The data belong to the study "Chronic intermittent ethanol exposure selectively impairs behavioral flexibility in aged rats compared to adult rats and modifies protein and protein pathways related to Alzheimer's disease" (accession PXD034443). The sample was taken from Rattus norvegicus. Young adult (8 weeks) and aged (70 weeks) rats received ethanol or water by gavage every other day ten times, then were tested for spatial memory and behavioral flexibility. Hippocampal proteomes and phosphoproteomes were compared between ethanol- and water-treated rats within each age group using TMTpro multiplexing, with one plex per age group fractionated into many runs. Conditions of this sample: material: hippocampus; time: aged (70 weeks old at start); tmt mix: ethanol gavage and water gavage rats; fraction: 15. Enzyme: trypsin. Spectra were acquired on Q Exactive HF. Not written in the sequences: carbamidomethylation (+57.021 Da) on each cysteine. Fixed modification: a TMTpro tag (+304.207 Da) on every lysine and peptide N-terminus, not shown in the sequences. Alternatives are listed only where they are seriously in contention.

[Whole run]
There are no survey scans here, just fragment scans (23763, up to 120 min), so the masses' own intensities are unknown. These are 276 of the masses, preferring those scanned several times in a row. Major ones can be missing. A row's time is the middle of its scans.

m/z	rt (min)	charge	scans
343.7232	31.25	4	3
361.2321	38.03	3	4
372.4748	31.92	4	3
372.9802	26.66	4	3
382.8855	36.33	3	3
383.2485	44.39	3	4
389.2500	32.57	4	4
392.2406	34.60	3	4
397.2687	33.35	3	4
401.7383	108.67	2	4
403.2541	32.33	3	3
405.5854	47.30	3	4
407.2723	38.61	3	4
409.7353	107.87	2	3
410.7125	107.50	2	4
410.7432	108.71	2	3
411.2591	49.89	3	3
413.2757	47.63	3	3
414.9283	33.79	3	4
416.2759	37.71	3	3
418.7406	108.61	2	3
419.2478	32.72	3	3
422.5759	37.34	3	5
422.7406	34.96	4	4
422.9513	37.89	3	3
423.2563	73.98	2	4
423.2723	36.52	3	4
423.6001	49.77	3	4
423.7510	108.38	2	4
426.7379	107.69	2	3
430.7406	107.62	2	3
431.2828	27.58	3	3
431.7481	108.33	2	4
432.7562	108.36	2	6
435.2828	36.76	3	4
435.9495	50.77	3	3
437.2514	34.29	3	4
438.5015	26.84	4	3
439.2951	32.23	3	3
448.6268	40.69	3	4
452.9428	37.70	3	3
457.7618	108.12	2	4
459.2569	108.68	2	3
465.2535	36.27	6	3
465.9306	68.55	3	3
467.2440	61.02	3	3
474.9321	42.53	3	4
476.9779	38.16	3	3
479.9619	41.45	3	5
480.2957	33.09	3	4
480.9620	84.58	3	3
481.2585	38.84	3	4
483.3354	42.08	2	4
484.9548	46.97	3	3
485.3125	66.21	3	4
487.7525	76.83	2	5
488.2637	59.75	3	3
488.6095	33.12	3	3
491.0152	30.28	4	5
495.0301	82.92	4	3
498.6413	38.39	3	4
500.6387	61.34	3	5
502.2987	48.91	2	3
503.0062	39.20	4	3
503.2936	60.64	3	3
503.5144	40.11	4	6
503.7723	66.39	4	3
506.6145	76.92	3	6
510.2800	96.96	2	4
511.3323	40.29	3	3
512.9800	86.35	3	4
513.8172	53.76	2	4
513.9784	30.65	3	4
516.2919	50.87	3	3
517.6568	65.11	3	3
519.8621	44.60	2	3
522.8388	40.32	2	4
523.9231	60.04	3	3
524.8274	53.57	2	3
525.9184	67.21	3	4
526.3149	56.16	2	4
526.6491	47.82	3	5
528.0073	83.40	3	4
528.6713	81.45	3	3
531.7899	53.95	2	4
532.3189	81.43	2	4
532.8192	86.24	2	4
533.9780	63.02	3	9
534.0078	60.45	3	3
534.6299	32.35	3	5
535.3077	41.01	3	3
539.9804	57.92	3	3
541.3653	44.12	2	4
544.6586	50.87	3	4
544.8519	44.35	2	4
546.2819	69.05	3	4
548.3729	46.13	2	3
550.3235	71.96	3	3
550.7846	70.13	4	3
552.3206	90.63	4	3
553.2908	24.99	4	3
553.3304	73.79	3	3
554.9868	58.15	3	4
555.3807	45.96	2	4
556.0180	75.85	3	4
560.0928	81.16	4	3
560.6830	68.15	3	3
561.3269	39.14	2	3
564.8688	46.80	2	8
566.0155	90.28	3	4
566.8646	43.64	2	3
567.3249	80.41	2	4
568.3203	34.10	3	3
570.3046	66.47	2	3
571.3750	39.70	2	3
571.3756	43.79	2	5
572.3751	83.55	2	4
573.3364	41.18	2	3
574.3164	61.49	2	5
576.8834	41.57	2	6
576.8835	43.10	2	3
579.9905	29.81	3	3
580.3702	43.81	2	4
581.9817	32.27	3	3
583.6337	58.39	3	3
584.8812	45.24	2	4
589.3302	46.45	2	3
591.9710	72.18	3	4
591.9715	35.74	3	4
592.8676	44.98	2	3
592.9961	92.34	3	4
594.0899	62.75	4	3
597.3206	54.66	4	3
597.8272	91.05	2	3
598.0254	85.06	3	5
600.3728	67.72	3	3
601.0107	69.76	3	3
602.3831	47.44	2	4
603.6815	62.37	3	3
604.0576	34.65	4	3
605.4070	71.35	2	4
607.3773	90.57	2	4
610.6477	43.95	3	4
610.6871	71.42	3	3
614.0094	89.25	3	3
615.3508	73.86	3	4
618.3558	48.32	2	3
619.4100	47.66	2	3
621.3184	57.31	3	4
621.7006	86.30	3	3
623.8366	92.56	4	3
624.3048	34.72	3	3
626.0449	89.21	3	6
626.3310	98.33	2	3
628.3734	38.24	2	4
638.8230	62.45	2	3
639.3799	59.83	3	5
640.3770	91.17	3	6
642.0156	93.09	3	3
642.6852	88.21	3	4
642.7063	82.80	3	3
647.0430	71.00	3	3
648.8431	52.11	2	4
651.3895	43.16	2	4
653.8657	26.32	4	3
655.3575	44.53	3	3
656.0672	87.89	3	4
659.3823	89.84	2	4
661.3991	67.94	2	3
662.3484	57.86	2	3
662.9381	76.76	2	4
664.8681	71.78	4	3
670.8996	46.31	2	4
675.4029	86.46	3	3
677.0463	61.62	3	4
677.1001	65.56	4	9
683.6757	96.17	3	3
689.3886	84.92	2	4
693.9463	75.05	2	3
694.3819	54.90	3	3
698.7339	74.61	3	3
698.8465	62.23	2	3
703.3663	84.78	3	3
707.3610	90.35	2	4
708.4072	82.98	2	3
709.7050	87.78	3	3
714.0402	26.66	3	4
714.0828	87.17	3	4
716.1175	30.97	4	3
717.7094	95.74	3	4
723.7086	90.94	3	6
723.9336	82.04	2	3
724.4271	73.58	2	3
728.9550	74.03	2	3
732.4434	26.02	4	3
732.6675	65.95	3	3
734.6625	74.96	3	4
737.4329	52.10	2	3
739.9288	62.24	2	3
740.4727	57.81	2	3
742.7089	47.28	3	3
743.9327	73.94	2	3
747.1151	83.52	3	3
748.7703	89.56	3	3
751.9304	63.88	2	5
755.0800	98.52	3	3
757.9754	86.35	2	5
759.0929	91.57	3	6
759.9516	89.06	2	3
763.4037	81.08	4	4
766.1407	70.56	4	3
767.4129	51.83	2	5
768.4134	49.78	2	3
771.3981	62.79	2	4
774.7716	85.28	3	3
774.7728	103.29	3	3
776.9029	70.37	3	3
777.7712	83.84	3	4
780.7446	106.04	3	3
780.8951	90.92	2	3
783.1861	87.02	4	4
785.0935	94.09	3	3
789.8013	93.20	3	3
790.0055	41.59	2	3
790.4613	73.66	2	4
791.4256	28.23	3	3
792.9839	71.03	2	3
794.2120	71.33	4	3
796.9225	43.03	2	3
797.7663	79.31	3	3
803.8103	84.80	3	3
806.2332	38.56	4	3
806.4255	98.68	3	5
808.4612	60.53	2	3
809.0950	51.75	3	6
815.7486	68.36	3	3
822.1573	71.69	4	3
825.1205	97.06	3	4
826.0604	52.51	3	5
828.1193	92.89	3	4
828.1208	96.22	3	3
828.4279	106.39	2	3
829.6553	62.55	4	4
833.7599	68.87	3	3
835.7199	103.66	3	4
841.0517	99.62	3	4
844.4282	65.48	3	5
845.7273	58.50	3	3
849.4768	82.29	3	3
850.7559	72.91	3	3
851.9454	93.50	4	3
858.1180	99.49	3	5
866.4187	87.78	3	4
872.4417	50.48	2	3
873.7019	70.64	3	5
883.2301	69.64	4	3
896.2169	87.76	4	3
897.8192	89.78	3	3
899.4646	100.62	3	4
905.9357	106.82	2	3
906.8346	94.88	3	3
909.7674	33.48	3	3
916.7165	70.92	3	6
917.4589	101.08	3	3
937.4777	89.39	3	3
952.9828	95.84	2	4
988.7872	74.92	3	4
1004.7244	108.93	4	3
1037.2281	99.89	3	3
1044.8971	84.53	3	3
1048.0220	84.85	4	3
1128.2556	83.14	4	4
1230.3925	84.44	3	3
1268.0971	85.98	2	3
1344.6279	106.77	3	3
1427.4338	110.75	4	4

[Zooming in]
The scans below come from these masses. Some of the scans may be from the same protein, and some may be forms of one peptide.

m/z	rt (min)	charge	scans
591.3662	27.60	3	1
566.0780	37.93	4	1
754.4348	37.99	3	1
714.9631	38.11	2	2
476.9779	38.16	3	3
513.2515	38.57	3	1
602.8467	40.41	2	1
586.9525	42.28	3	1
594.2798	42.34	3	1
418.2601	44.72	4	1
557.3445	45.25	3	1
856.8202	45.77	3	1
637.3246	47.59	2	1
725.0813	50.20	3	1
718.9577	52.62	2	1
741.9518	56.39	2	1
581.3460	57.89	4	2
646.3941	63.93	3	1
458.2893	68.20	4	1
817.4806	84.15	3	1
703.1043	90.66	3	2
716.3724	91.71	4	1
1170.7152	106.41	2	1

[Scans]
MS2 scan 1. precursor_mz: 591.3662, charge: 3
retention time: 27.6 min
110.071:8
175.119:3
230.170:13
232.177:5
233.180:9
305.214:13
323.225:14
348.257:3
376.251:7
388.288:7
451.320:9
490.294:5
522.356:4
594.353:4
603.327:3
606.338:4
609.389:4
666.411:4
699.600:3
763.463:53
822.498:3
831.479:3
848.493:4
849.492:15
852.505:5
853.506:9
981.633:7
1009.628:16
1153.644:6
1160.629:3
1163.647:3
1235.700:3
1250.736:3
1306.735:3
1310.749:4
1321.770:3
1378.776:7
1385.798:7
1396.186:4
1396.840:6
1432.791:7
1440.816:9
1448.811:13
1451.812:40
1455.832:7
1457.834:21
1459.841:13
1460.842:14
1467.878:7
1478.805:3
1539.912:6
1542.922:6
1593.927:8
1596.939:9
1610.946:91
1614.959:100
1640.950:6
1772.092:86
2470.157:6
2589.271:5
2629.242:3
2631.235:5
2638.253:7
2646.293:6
Potential peptides: {"ANSKPGSAK": "99%"}
Protein: Cullin-4B (Cul4b, A6JMK5)
What each peak is: 305.21 is whole tag, 348.26 is a1, 376.25 is b1, 451.32 is y1, 490.29 is b2, 522.36 is y2, 609.39 is y3, 666.41 is y4, 763.46 is y5, 981.63 is a4, 1009.63 is b4, 1250.74 is b7, 1321.77 is b8, 1396.84 is y8, 1772.09 is precursor

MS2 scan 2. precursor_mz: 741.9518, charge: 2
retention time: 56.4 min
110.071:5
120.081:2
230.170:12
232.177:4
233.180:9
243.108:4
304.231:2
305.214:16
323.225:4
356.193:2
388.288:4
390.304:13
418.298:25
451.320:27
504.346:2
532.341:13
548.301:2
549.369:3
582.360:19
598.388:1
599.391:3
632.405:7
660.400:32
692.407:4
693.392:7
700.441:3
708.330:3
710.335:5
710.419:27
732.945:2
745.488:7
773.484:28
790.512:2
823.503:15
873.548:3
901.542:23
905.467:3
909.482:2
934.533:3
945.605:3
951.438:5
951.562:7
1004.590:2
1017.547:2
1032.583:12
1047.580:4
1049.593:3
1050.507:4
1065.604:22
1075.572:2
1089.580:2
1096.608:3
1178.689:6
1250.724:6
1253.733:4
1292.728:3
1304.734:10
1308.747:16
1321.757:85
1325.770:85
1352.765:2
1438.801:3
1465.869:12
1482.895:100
Potential peptides: {"INQIQMK": "99%"}
Protein: Cullin-4B (Cul4b, A6JMK5)
What each peak is: 305.21 is whole tag, 356.19 is internal NQI, 390.30 is a1, 418.30 is b1, 451.32 is y1, 504.35 is a2, 532.34 is b2, 582.36 is y2, 632.41 is a3, 660.40 is b3, 692.41 is y3-H2O, 693.39 is y3-NH3, 710.42 is y3, 732.95 is precursor-H2O(2+), 745.49 is a4, 773.48 is b4, 823.50 is y4, 873.55 is a5, 901.54 is b5, 934.53 is y5-NH3, 951.56 is y5, 1004.59 is a6, 1032.58 is b6, 1065.60 is y6, 1482.90 is precursor

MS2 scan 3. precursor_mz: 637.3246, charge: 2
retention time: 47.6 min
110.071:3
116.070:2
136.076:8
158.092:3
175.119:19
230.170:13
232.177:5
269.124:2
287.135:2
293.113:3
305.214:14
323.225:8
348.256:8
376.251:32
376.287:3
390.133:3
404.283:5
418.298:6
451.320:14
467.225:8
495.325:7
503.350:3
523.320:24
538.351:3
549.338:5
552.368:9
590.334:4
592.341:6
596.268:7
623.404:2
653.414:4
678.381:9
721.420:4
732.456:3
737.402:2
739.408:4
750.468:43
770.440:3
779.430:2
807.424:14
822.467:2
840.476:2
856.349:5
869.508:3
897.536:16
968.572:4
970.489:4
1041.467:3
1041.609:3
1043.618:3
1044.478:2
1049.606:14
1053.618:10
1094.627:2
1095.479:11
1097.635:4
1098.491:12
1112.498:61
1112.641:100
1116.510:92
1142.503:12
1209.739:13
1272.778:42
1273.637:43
Potential peptides: {"LMEEYER": "90%"}
Protein: Actinin alpha 2 (Actn2, A0A8I6ARF4)
What each peak is: 136.08 is Imm-Y, 158.09 is y1-NH3, 175.12 is y1, 287.14 is y2-NH3, 305.21 is whole tag, 418.30 is b1, 467.23 is y3, 549.34 is b2, 596.27 is y4, 678.38 is b3, 779.43 is a4, 807.42 is b4, 856.35 is y6, 970.49 is b5, 1273.64 is precursor

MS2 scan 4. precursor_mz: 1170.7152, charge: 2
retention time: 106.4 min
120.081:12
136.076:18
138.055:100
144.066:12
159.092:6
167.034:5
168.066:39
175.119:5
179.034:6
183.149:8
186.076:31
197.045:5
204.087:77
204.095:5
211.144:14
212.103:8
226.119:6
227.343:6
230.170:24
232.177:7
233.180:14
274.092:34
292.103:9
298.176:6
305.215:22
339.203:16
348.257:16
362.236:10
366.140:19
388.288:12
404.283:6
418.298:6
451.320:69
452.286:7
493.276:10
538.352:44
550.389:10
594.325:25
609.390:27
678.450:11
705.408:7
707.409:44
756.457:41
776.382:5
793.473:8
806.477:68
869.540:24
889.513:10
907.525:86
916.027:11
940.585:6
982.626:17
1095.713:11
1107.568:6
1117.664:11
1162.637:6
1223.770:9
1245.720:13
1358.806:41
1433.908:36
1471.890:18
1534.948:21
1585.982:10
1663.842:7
Potential peptides: {"GMTLVTPLQLLLFASK": "99%"}
Protein: ATP-dependent RNA helicase A (Dhx9, A0A8I6ABZ7)
What each peak is: 120.08 is Imm-F, 183.15 is internal PL-CO, 211.14 is internal PL, 298.18 is internal VTP, 305.22 is whole tag, 339.20 is internal PLQ, 362.24 is b1, 451.32 is y1, 452.29 is internal PLQL, 493.28 is b2, 538.35 is y2, 594.33 is b3, 609.39 is y3, 707.41 is b4, 756.46 is y4, 806.48 is b5, 869.54 is y5, 889.51 is b6-H2O, 907.53 is b6, 982.63 is y6, 1095.71 is y7, 1117.66 is b8, 1223.77 is y8, 1245.72 is b9, 1358.81 is b10, 1433.91 is y10, 1471.89 is b11, 1534.95 is y11

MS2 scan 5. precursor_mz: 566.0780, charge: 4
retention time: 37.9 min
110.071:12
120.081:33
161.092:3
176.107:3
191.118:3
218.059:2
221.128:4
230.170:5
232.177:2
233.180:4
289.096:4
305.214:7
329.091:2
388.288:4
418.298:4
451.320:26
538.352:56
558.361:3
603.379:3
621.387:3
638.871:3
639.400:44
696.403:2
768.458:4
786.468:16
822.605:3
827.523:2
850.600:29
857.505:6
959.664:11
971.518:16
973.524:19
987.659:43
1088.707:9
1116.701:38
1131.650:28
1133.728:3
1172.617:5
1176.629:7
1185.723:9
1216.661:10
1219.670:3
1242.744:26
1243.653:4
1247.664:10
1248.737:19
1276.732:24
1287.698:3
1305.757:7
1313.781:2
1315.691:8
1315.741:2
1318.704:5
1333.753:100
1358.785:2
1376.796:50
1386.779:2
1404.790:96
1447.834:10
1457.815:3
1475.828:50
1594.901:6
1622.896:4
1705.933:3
Potential peptides: {"LKHECGAAFTSK": "99%"}
Protein: Cullin-4B (Cul4b, A6JMK5)
What each peak is: 110.07 is Imm-H, 120.08 is Imm-F, 218.06 is internal CG, 289.10 is internal CGA, 305.21 is whole tag, 418.30 is b1, 451.32 is y1, 538.35 is y2, 621.39 is y3-H2O, 638.87 is b5(2+), 639.40 is y3, 768.46 is y4-H2O, 786.47 is y4, 822.61 is a2, 850.60 is b2, 857.51 is y5, 959.66 is a3, 987.66 is b3, 1088.71 is a4, 1116.70 is b4, 1248.74 is a5, 1276.73 is b5, 1305.76 is a6, 1315.74 is b6-H2O, 1333.75 is b6, 1376.80 is a7, 1386.78 is b7-H2O, 1404.79 is b7, 1447.83 is a8, 1457.82 is b8-H2O, 1475.83 is b8, 1594.90 is a9, 1622.90 is b9, 1705.93 is b10-H2O

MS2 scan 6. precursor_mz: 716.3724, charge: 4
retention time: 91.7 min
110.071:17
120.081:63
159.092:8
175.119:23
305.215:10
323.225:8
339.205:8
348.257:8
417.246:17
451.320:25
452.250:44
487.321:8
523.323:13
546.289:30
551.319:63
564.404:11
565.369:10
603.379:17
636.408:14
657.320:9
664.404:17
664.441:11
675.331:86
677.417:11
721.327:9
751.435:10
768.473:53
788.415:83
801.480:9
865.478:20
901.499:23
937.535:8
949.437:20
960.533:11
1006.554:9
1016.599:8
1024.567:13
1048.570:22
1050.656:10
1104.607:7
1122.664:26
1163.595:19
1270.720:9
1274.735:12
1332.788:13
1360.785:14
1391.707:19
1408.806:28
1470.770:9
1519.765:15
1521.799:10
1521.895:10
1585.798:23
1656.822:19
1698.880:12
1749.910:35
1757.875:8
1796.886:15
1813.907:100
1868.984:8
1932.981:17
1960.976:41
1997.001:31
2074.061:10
Potential peptides: {"M[+15.9949]VISNPAATHQDIDFLIEEIER selected as M+1": "99%"}
Protein: Glutamate decarboxylase 2 (Gad2, Q05683)
What each peak is: 110.07 is Imm-H, 120.08 is Imm-F, 175.12 is y1, 305.22 is whole tag, 417.25 is y3, 452.25 is b1, 487.32 is b2-CH4SO, 523.32 is a2, 546.29 is y4, 551.32 is b2, 636.41 is a3, 657.32 is y5-H2O, 664.40 is b3, 675.33 is y5, 751.44 is b4, 788.42 is y6, 801.48 is b5-CH4SO, 865.48 is b5, 901.50 is y7, 1048.57 is y8, 1104.61 is b8, 1163.60 is y9, 1391.71 is y11, 1470.77 is b11, 1519.77 is y12, 1521.80 is b12-CH4SO, 1585.80 is b12, 1656.82 is y13, 1698.88 is b13, 1749.91 is b14-CH4SO, 1757.88 is y14, 1796.89 is b14-NH3, 1813.91 is b14, 1932.98 is a15, 1960.98 is b15, 1997.00 is y17, 2074.06 is b16

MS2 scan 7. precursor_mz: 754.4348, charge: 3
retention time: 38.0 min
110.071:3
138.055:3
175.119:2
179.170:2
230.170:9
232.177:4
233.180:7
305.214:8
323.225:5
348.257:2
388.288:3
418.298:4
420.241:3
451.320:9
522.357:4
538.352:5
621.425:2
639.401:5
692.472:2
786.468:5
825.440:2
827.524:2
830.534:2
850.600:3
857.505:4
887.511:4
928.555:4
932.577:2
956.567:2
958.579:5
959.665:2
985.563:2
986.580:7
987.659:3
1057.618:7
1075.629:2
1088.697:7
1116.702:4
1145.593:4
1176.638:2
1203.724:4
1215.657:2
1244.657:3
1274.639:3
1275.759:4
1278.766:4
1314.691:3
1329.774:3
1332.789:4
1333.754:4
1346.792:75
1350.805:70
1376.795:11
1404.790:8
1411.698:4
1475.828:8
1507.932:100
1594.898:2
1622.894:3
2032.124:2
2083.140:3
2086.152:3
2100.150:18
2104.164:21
Same neutral mass as scan 5, at another charge and at about the same time. Shared peaks include scan 5's b7, b8, b9, y1, y2, y3, y4 and y5.
Potential peptides: {"LKHECGAAFTSK": "99%"}
Protein: Cullin-4B (Cul4b, A6JMK5)
What each peak is: 110.07 is Imm-H, 305.21 is whole tag, 418.30 is b1, 451.32 is y1, 538.35 is y2, 639.40 is y3, 786.47 is y4, 850.60 is b2, 857.51 is y5, 959.67 is a3, 985.56 is y7, 987.66 is b3, 1116.70 is b4, 1145.59 is y8, 1274.64 is y9, 1333.75 is b6, 1376.80 is a7, 1404.79 is b7, 1411.70 is y10, 1475.83 is b8, 1594.90 is a9, 1622.89 is b9

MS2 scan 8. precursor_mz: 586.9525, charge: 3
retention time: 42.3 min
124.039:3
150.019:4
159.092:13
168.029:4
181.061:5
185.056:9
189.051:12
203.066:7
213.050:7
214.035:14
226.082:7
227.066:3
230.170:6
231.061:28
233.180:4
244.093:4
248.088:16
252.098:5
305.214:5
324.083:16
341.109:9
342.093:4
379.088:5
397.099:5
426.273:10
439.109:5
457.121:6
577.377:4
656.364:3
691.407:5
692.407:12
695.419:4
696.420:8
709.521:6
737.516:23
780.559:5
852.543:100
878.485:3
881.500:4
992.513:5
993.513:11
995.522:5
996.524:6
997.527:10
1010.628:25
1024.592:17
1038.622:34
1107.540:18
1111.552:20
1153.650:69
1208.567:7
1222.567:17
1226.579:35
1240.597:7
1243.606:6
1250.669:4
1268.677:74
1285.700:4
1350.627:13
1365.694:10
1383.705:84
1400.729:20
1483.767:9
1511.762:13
Potential peptides: {"KDWDDDQND": "99%"}
Protein: T-complex protein 1 subunit theta (Cct8, D4ACB8)
What each peak is: 159.09 is Imm-W, 231.06 is y2-NH3, 244.09 is internal DQ, 248.09 is y2, 305.21 is whole tag, 709.52 is a1, 737.52 is b1, 852.54 is b2, 1010.63 is a3, 1038.62 is b3, 1153.65 is b4, 1250.67 is b5-H2O, 1268.68 is b5, 1365.69 is b6-H2O, 1383.71 is b6, 1483.77 is a7, 1511.76 is b7

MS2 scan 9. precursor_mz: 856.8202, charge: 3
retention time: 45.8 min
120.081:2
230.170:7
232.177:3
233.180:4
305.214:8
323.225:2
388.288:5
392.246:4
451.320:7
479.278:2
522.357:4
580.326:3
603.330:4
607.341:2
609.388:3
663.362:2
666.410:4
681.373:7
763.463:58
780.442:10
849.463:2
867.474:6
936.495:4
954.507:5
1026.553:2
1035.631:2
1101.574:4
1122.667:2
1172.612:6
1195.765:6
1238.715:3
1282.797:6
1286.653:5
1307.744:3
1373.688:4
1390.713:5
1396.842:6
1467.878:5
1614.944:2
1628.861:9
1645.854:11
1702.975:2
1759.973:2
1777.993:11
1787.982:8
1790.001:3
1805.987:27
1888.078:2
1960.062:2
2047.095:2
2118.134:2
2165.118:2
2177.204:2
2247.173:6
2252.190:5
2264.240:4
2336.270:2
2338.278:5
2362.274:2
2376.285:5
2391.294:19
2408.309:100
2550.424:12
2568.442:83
Compared with scan 1, the neutral mass is about 796.36 Da heavier. Recurring here: scan 1's y1, y2, y3, y4, y5 and y8. Moved by the same mass: that scan's b1 to 1172.61 (b9 here), b2 to 1286.65 (b10 here), b4 to 1805.99 (b12 here), b7 to 2047.10 (b15 here), b8 to 2118.13 (b16 here).
Potential peptides: {"SSTTVSSFANSKPGSAK": "99%"}
Protein: Cullin-4B (Cul4b, A6JMK5)
What each peak is: 120.08 is Imm-F, 305.21 is whole tag, 392.25 is b1, 451.32 is y1, 479.28 is b2, 522.36 is y2, 580.33 is b3, 609.39 is y3, 663.36 is b4-H2O, 666.41 is y4, 681.37 is b4, 763.46 is y5, 780.44 is b5, 849.46 is b6-H2O, 867.47 is b6, 936.50 is b7-H2O, 954.51 is b7, 1101.57 is b8, 1172.61 is b9, 1195.77 is y6, 1282.80 is y7, 1286.65 is b10, 1373.69 is b11, 1396.84 is y8, 1467.88 is y9, 1614.94 is y10, 1777.99 is a12, 1787.98 is b12-H2O, 1805.99 is b12, 1888.08 is y13, 1960.06 is b14, 2047.10 is b15, 2118.13 is b16, 2177.20 is y16, 2568.44 is precursor

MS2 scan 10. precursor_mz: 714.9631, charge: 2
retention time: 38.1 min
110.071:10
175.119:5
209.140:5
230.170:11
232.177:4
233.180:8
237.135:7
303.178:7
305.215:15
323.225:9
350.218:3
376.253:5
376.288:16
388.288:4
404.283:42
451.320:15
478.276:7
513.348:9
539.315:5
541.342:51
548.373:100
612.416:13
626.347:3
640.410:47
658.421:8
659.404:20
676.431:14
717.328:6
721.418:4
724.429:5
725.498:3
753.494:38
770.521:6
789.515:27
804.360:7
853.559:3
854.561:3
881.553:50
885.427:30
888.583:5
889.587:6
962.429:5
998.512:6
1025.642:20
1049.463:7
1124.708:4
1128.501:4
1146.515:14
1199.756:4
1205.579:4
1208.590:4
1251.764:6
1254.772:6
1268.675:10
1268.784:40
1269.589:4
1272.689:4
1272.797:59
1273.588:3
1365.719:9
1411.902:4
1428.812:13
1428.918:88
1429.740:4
Potential peptides: {"VHVIQPK": "99%"}
Protein: C-Jun-amino-terminal kinase-interacting protein 3 (Mapk8ip3, E9PSK7)
What each peak is: 110.07 is Imm-H, 209.14 is internal HV-CO, 237.14 is internal HV, 305.22 is whole tag, 350.22 is internal HVI, 376.29 is a1, 404.28 is b1, 451.32 is y1, 478.28 is internal HVIQ, 513.35 is a2, 541.34 is b2, 548.37 is y2, 612.42 is a3, 640.41 is b3, 658.42 is y3-H2O, 659.40 is y3-NH3, 676.43 is y3, 725.50 is a4, 753.49 is b4, 789.52 is y4, 853.56 is a5, 854.56 is a5+i, 881.55 is b5, 888.58 is y5, 1025.64 is y6, 1428.92 is precursor

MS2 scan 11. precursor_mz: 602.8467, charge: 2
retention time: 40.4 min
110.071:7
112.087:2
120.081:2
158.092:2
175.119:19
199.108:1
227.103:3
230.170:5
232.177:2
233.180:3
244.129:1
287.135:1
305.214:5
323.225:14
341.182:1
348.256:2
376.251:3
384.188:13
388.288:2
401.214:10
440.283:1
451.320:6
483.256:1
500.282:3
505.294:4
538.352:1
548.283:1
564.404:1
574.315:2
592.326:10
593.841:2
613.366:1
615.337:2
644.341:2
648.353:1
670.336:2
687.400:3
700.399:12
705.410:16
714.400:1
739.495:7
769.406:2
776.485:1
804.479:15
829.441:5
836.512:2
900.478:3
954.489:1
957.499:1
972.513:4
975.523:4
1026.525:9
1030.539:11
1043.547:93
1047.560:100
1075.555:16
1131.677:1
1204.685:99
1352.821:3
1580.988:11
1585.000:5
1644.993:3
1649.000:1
Potential peptides: {"AESIVPER": "99%"}
Protein: Diphosphomevalonate decarboxylase (Mvd, Q62967)
What each peak is: 112.09 is Imm-R-NH3, 158.09 is y1-NH3, 175.12 is y1, 287.14 is y2-NH3, 305.21 is whole tag, 348.26 is a1, 376.25 is b1, 384.19 is y3-NH3, 401.21 is y3, 483.26 is y4-NH3, 500.28 is y4, 505.29 is b2, 574.32 is b3-H2O, 592.33 is b3, 593.84 is precursor-H2O(2+), 613.37 is y5, 687.40 is b4-H2O, 700.40 is y6, 705.41 is b4, 776.49 is a5, 804.48 is b5, 829.44 is y7, 1204.69 is precursor

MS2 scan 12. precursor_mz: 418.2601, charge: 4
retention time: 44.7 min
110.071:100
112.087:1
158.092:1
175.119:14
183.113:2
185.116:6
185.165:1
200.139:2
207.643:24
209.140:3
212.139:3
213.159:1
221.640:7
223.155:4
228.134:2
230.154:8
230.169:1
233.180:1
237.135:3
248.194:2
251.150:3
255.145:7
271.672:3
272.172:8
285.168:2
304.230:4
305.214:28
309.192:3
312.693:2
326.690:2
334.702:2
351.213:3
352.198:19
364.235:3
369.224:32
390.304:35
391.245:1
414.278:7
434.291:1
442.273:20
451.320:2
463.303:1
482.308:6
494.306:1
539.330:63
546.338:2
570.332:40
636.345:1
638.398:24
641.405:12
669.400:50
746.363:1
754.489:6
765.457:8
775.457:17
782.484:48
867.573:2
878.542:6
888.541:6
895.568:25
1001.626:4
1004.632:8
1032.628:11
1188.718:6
Potential peptides: {"HQVLLHVGLPPR": "99%"}
Protein: Ciliary neurotrophic factor receptor subunit alpha (Cntfr, Q08406)
What each peak is: 110.07 is Imm-H, 112.09 is Imm-R-NH3, 158.09 is y1-NH3, 175.12 is y1, 185.12 is y3(2+), 185.17 is internal VL-CO, 200.14 is internal QV-CO, 209.14 is internal HV-CO, 213.16 is internal VL, 221.64 is b1(2+), 223.16 is internal LH-CO, 228.13 is internal QV, 237.14 is internal HV, 251.15 is internal LH, 255.15 is y2-NH3, 272.17 is y2, 305.21 is whole tag, 326.69 is b3-NH3(2+), 351.21 is y3-H2O, 352.20 is y3-NH3, 364.24 is internal LLH, 369.22 is y3, 414.28 is a1, 442.27 is b1, 463.30 is internal VLLH, 482.31 is y4, 539.33 is y5, 570.33 is b2, 638.40 is y6, 641.41 is a3, 669.40 is b3, 754.49 is a4, 765.46 is b4-NH3, 775.46 is y7, 782.48 is b4, 867.57 is a5, 878.54 is b5-NH3, 888.54 is y8, 895.57 is b5, 1001.63 is y9, 1004.63 is a6, 1032.63 is b6, 1188.72 is b8

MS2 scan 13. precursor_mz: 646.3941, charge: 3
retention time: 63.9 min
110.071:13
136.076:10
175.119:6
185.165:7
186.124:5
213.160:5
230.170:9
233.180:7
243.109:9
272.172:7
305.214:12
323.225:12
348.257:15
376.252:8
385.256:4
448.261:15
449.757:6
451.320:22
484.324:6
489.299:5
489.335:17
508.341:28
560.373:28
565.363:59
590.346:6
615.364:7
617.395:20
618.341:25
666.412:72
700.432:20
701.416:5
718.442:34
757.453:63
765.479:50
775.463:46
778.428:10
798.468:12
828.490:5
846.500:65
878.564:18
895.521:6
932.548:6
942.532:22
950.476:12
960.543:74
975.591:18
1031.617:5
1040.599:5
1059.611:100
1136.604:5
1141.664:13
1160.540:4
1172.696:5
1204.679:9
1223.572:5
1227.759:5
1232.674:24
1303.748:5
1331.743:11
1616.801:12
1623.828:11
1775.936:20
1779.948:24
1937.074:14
Potential peptides: {"AIAGTGANVIVTGGK": "99%"}
Protein: T-complex protein 1 subunit theta (Cct8, D4ACB8)
What each peak is: 185.17 is internal VI-CO, 213.16 is internal VI, 243.11 is internal GAN, 305.21 is whole tag, 348.26 is a1, 376.25 is b1, 451.32 is y1, 489.34 is b2, 508.34 is y2, 560.37 is b3, 565.36 is y3, 617.40 is b4, 666.41 is y4, 700.43 is b5-H2O, 718.44 is b5, 757.45 is b6-H2O, 765.48 is y5, 775.46 is b6, 828.49 is b7-H2O, 846.50 is b7, 878.56 is y6, 932.55 is a8, 942.53 is b8-H2O, 960.54 is b8, 1031.62 is a9, 1059.61 is b9, 1172.70 is b10, 1303.75 is y11-NH3

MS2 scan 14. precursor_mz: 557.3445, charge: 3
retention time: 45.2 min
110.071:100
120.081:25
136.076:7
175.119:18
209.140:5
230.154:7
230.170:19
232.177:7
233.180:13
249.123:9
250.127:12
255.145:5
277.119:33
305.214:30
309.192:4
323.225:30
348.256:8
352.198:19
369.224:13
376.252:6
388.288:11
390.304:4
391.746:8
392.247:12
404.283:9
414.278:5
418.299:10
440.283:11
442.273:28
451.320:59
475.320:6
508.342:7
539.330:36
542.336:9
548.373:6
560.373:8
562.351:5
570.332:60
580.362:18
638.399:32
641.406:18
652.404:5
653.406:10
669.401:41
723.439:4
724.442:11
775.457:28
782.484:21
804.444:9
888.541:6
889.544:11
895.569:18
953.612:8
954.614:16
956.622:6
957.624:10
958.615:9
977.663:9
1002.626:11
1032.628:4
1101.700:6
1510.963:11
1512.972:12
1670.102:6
The same neutral mass as scan 12, in a different charge state. Shared peaks include scan 12's b5, b6, y1, y3, y5, y6, y7 and y8.
Potential peptides: {"HQVLLHVGLPPR": "99%"}
Protein: Ciliary neurotrophic factor receptor subunit alpha (Cntfr, Q08406)
What each peak is: 110.07 is Imm-H, 175.12 is y1, 255.15 is y2-NH3, 305.21 is whole tag, 352.20 is y3-NH3, 369.22 is y3, 391.75 is b4(2+), 414.28 is a1, 442.27 is b1, 539.33 is y5, 542.34 is a2, 570.33 is b2, 638.40 is y6, 641.41 is a3, 669.40 is b3, 775.46 is y7, 782.48 is b4, 888.54 is y8, 895.57 is b5, 1032.63 is b6

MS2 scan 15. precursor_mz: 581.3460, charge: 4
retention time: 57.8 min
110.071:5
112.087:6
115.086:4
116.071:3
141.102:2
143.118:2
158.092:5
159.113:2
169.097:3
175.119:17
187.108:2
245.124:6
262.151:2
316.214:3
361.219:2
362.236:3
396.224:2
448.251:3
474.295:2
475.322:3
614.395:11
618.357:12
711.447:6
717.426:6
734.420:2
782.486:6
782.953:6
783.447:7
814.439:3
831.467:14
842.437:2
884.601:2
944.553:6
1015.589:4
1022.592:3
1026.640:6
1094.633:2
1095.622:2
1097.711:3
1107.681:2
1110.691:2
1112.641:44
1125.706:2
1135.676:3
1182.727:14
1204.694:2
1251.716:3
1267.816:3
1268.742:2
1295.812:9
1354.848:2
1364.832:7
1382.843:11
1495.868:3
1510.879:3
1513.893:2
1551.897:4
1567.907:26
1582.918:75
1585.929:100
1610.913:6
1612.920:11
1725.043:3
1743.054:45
Potential peptides: unknown

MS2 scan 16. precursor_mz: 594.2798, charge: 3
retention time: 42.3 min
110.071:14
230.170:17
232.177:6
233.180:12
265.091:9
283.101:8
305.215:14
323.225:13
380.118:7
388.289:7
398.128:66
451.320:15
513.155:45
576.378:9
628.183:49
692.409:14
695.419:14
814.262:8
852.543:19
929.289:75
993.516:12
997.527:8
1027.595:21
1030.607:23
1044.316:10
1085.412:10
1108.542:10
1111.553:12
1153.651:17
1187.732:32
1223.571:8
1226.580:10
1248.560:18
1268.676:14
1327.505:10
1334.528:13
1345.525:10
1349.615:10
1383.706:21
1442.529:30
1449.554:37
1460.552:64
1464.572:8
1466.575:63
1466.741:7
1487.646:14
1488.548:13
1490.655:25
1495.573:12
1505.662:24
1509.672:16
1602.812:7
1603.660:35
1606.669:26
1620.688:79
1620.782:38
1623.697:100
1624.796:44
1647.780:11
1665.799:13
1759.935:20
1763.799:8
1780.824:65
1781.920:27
Relative to scan 8, this peptide measures about 21.98 Da heavier. The peaks in common include scan 8's b2, b4, b5 and b6.
Potential peptides: {"KDWDDDQND with a sodium ion in place of a proton (+21.982 Da); the site is not settled": "90%"}
Protein: T-complex protein 1 subunit theta (Cct8, D4ACB8)
What each peak is: 305.22 is whole tag, 380.12 is y3-H2O, 398.13 is y3, 513.16 is y4, 628.18 is y5, 852.54 is b2, 929.29 is y7, 1044.32 is y8, 1153.65 is b4, 1268.68 is b5, 1383.71 is b6, 1780.82 is precursor

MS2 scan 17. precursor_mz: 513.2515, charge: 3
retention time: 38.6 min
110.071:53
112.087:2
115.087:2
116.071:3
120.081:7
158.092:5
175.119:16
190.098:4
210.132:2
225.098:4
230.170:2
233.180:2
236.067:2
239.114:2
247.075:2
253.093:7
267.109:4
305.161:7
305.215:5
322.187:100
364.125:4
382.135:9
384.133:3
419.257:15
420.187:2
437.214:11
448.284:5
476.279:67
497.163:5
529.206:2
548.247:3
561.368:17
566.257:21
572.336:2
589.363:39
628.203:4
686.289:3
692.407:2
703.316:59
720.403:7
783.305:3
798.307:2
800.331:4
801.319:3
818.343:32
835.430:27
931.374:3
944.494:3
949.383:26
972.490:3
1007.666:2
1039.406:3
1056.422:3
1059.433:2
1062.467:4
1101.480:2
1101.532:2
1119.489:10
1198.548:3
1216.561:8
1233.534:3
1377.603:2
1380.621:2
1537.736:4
Potential peptides: {"NGLMDHEDFR": "99%"}
Protein: Actinin alpha 2 (Actn2, A0A8I6ARF4)
What each peak is: 110.07 is Imm-H, 112.09 is Imm-R-NH3, 120.08 is Imm-F, 158.09 is y1-NH3, 175.12 is y1, 225.10 is internal DH-CO, 239.11 is internal HE-CO, 247.08 is internal MD, 253.09 is internal DH, 267.11 is internal HE, 305.16 is y2-NH3, 305.22 is whole tag, 322.19 is y2, 364.13 is internal DHE-H2O, 382.14 is internal DHE, 384.13 is internal MDH, 419.26 is b1, 420.19 is y3-NH3, 437.21 is y3, 448.28 is a2, 476.28 is b2, 497.16 is internal DHED, 529.21 is internal HEDF, 548.25 is y4-H2O, 561.37 is a3, 566.26 is y4, 572.34 is b3-NH3, 589.36 is b3, 686.29 is y5-NH3, 692.41 is a4, 703.32 is y5, 720.40 is b4, 800.33 is y6-H2O, 801.32 is y6-NH3, 818.34 is y6, 835.43 is b5, 931.37 is y7-H2O, 944.49 is a6, 949.38 is y7, 972.49 is b6, 1062.47 is y8, 1101.48 is y9-H2O, 1101.53 is b7, 1119.49 is y9, 1198.55 is b8-H2O, 1216.56 is b8, 1537.74 is precursor

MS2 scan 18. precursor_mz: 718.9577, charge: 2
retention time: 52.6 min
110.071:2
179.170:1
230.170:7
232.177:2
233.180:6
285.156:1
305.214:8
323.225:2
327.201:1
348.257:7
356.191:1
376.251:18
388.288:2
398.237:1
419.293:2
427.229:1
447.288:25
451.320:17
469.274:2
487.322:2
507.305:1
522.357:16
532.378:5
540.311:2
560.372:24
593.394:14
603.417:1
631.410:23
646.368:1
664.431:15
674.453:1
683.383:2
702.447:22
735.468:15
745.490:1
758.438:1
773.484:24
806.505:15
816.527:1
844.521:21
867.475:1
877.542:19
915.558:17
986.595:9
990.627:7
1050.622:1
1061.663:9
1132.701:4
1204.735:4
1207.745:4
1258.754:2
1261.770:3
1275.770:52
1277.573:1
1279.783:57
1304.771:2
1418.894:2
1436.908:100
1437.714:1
Potential peptides: {"AAIAAAAAAK": "99%"}
Protein: Large ribosomal subunit protein eL14 (Rpl14, Q63507)
What each peak is: 285.16 is internal AAAA, 305.21 is whole tag, 327.20 is internal AIAA, 348.26 is a1, 376.25 is b1, 419.29 is a2, 447.29 is b2, 451.32 is y1, 522.36 is y2, 532.38 is a3, 560.37 is b3, 593.39 is y3, 603.42 is a4, 631.41 is b4, 664.43 is y4, 674.45 is a5, 702.45 is b5, 735.47 is y5, 745.49 is a6, 773.48 is b6, 806.51 is y6, 816.53 is a7, 844.52 is b7, 877.54 is y7, 915.56 is b8, 986.60 is b9, 990.63 is y8, 1061.66 is y9, 1436.91 is precursor

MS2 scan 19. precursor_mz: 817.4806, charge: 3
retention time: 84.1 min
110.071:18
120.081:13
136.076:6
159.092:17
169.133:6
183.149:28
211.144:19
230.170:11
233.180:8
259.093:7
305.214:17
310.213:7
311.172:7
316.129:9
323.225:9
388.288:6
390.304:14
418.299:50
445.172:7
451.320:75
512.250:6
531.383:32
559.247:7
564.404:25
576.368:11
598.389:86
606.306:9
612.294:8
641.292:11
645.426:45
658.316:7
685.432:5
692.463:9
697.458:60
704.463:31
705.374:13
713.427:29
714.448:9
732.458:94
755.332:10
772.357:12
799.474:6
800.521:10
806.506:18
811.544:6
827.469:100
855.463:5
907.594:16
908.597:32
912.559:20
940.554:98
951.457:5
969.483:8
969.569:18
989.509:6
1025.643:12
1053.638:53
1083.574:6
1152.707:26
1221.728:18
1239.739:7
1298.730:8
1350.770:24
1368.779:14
Potential peptides: {"TLGHNLLVSELYNQLK": "98%"}
Protein: a variant or close relative of Cullin-4B (Cul4b, A6JMK5)
What each peak is: 110.07 is Imm-H, 136.08 is Imm-Y, 305.21 is whole tag, 451.32 is y1, 564.40 is y2, 576.37 is b3, 685.43 is a4, 692.46 is y3, 713.43 is b4, 799.47 is a5, 806.51 is y4, 827.47 is b5, 912.56 is a6, 940.55 is b6, 969.57 is y5, 1025.64 is a7, 1053.64 is b7, 1152.71 is b8, 1221.73 is b9-H2O, 1239.74 is b9, 1298.73 is y8, 1350.77 is b10-H2O, 1368.78 is b10

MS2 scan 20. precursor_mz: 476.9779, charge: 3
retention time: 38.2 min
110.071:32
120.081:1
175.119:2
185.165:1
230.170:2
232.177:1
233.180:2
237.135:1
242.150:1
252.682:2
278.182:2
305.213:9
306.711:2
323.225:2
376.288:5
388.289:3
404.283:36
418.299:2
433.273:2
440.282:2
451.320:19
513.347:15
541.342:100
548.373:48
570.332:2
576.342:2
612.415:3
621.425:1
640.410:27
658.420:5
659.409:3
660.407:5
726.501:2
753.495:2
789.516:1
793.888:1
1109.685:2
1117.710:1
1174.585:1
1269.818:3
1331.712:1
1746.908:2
Same neutral mass as scan 10, at another charge and at about the same time. Shared peaks include scan 10's b1, b2, b3, b4, y1, y2 and y4.
Potential peptides: {"VHVIQPK": "99%"}
Protein: C-Jun-amino-terminal kinase-interacting protein 3 (Mapk8ip3, E9PSK7)
What each peak is: 110.07 is Imm-H, 237.14 is internal HV, 242.15 is internal IQ, 305.21 is whole tag, 376.29 is a1, 404.28 is b1, 451.32 is y1, 513.35 is a2, 541.34 is b2, 548.37 is y2, 612.42 is a3, 640.41 is b3, 658.42 is y3-H2O, 659.41 is y3-NH3, 753.50 is b4, 789.52 is y4

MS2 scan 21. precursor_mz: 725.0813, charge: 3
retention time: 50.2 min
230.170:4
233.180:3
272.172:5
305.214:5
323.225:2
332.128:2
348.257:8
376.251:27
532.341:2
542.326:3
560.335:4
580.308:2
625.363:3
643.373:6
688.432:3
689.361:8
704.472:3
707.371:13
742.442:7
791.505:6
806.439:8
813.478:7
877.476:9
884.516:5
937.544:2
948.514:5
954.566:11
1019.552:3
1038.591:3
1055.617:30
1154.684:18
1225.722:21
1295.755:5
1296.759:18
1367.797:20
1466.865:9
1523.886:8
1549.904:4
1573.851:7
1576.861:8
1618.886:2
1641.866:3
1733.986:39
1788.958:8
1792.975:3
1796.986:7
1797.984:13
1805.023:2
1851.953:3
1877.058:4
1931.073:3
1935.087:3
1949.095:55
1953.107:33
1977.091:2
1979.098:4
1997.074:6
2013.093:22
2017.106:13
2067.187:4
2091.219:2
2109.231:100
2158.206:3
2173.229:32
Potential peptides: {"APSM[+15.9949]VAAAVTYSKPR": "99%"}
Protein: ATP synthase F(0) complex subunit g, mitochondrial (Atp5mg, Q6PDU7)
What each peak is: 272.17 is y2, 305.21 is whole tag, 332.13 is internal PSM[+15.9949], 348.26 is a1, 376.25 is b1, 532.34 is a3, 542.33 is b3-H2O, 560.34 is b3, 643.37 is b4-CH4SO, 689.36 is b4-H2O, 704.47 is y3, 707.37 is b4, 742.44 is b5-CH4SO, 791.51 is y4, 806.44 is b5, 813.48 is b6-CH4SO, 877.48 is b6, 884.52 is b7-CH4SO, 937.54 is y5-NH3, 948.51 is b7, 954.57 is y5, 1019.55 is b8, 1038.59 is y6-NH3, 1055.62 is y6, 1154.68 is y7, 1225.72 is y8, 1296.76 is y9, 1367.80 is y10, 1466.87 is y11, 1549.90 is y12-CH4SO, 1733.99 is y14-CH4SO, 1797.98 is y14, 2173.23 is precursor

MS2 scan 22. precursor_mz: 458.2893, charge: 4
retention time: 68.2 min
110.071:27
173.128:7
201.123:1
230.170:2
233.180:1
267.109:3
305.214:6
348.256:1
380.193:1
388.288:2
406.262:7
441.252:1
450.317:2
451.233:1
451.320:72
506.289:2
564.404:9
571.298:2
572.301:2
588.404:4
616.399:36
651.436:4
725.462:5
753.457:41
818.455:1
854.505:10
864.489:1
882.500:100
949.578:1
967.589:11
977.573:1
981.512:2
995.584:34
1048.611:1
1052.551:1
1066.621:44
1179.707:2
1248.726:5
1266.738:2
Potential peptides: {"TPLHEIALSIK": "99%"}
Protein: ATP-dependent RNA helicase A (Dhx9, A0A8I6ABZ7)
What each peak is: 110.07 is Imm-H, 173.13 is internal LS-CO, 201.12 is internal LS, 267.11 is internal HE, 305.21 is whole tag, 380.19 is internal LHE, 406.26 is b1, 451.23 is internal HEIA, 451.32 is y1, 564.40 is y2, 588.40 is a3, 616.40 is b3, 651.44 is y3, 725.46 is a4, 753.46 is b4, 854.51 is a5, 864.49 is b5-H2O, 882.50 is b5, 967.59 is a6, 977.57 is b6-H2O, 995.58 is b6, 1048.61 is b7-H2O, 1066.62 is b7, 1179.71 is b8, 1248.73 is b9-H2O, 1266.74 is b9

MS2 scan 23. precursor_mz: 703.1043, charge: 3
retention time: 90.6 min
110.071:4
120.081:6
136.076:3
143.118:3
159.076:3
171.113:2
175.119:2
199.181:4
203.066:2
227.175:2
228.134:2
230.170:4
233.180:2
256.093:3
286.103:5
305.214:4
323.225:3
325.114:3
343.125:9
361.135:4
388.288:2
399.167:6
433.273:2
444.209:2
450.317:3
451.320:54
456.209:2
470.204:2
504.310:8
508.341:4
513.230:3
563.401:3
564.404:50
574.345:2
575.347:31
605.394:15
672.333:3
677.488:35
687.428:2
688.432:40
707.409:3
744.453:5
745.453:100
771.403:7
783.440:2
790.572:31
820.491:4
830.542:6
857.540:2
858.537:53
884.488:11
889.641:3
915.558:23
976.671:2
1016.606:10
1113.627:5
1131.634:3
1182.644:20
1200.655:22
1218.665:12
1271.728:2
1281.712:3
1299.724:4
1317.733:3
Potential peptides: {"GAAALGIGTDSVILIK": "99%"}
Protein: Glutamate decarboxylase 2 (Gad2, Q05683)
What each peak is: 143.12 is internal LG-CO, 159.08 is internal GT, 171.11 is internal LG, 199.18 is internal IL-CO, 203.07 is internal DS, 227.18 is internal IL, 228.13 is internal GIG, 305.21 is whole tag, 361.14 is internal GTDS, 433.27 is b2, 451.32 is y1, 504.31 is b3, 564.40 is y2, 575.35 is b4, 677.49 is y3, 688.43 is b5, 745.45 is b6, 790.57 is y4, 830.54 is a7, 858.54 is b7, 889.64 is y5, 915.56 is b8, 976.67 is y6, 1016.61 is b9, 1113.63 is b10-H2O, 1131.63 is b10, 1200.66 is b11-H2O, 1218.67 is b11, 1299.72 is b12-H2O, 1317.73 is b12

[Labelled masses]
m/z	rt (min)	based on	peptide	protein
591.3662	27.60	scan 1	ANSKPGSAK	Cul4b
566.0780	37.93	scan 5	LKHECGAAFTSK	Cul4b
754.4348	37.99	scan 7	LKHECGAAFTSK	Cul4b
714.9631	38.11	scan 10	VHVIQPK	Mapk8ip3
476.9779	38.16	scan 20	VHVIQPK	Mapk8ip3
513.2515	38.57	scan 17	NGLMDHEDFR	Actn2
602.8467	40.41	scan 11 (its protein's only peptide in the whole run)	AESIVPER	Mvd (rests on one peptide)
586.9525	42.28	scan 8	KDWDDDQND	Cct8
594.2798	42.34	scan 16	KDWDDDQND + a sodium ion in place of a proton (+21.982 Da) (site open)	Cct8
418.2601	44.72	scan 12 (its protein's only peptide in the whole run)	HQVLLHVGLPPR	Cntfr (rests on one peptide)
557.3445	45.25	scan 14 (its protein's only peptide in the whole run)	HQVLLHVGLPPR	Cntfr (rests on one peptide)
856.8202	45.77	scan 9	SSTTVSSFANSKPGSAK	Cul4b
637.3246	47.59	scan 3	LMEEYER	Actn2
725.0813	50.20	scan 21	APSM[+15.9949]VAAAVTYSKPR	Atp5mg
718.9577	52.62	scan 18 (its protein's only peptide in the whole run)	AAIAAAAAAK	Rpl14 (rests on one peptide)
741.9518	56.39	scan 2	INQIQMK	Cul4b
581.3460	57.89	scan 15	no label	-
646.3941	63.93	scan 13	AIAGTGANVIVTGGK	Cct8
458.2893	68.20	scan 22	TPLHEIALSIK	Dhx9
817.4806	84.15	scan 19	TLGHNLLVSELYNQLK	a variant or close relative of Cul4b
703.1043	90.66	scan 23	GAAALGIGTDSVILIK	Gad2
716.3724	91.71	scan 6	M[+15.9949]VISNPAATHQDIDFLIEEIER selected as M+1	Gad2
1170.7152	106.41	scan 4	GMTLVTPLQLLLFASK	Dhx9

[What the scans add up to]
- Scans 1, 2, 5, 7, 9 and 19: 5 peptides of Cullin-4B (Cul4b, A6JMK5) or of its close relatives.
- Scans 3 and 17: 2 peptides of Actinin alpha 2 (Actn2, A0A8I6ARF4). These scans cover residues 356-362 and 844-853 of its 968 residues.
- Scans 4 and 22: 2 peptides of ATP-dependent RNA helicase A (Dhx9, A0A8I6ABZ7). These scans cover residues 799-809 and 1061-1076 of its 1392 residues.
- Scans 6 and 23: 2 peptides of Glutamate decarboxylase 2 (Gad2, Q05683). These scans cover residues 288-303 and 559-580 of its 585 residues.
- Scans 8, 13 and 16: 2 peptides of T-complex protein 1 subunit theta (Cct8, D4ACB8). These scans cover residues 282-296 and 540-548 of its 548 residues.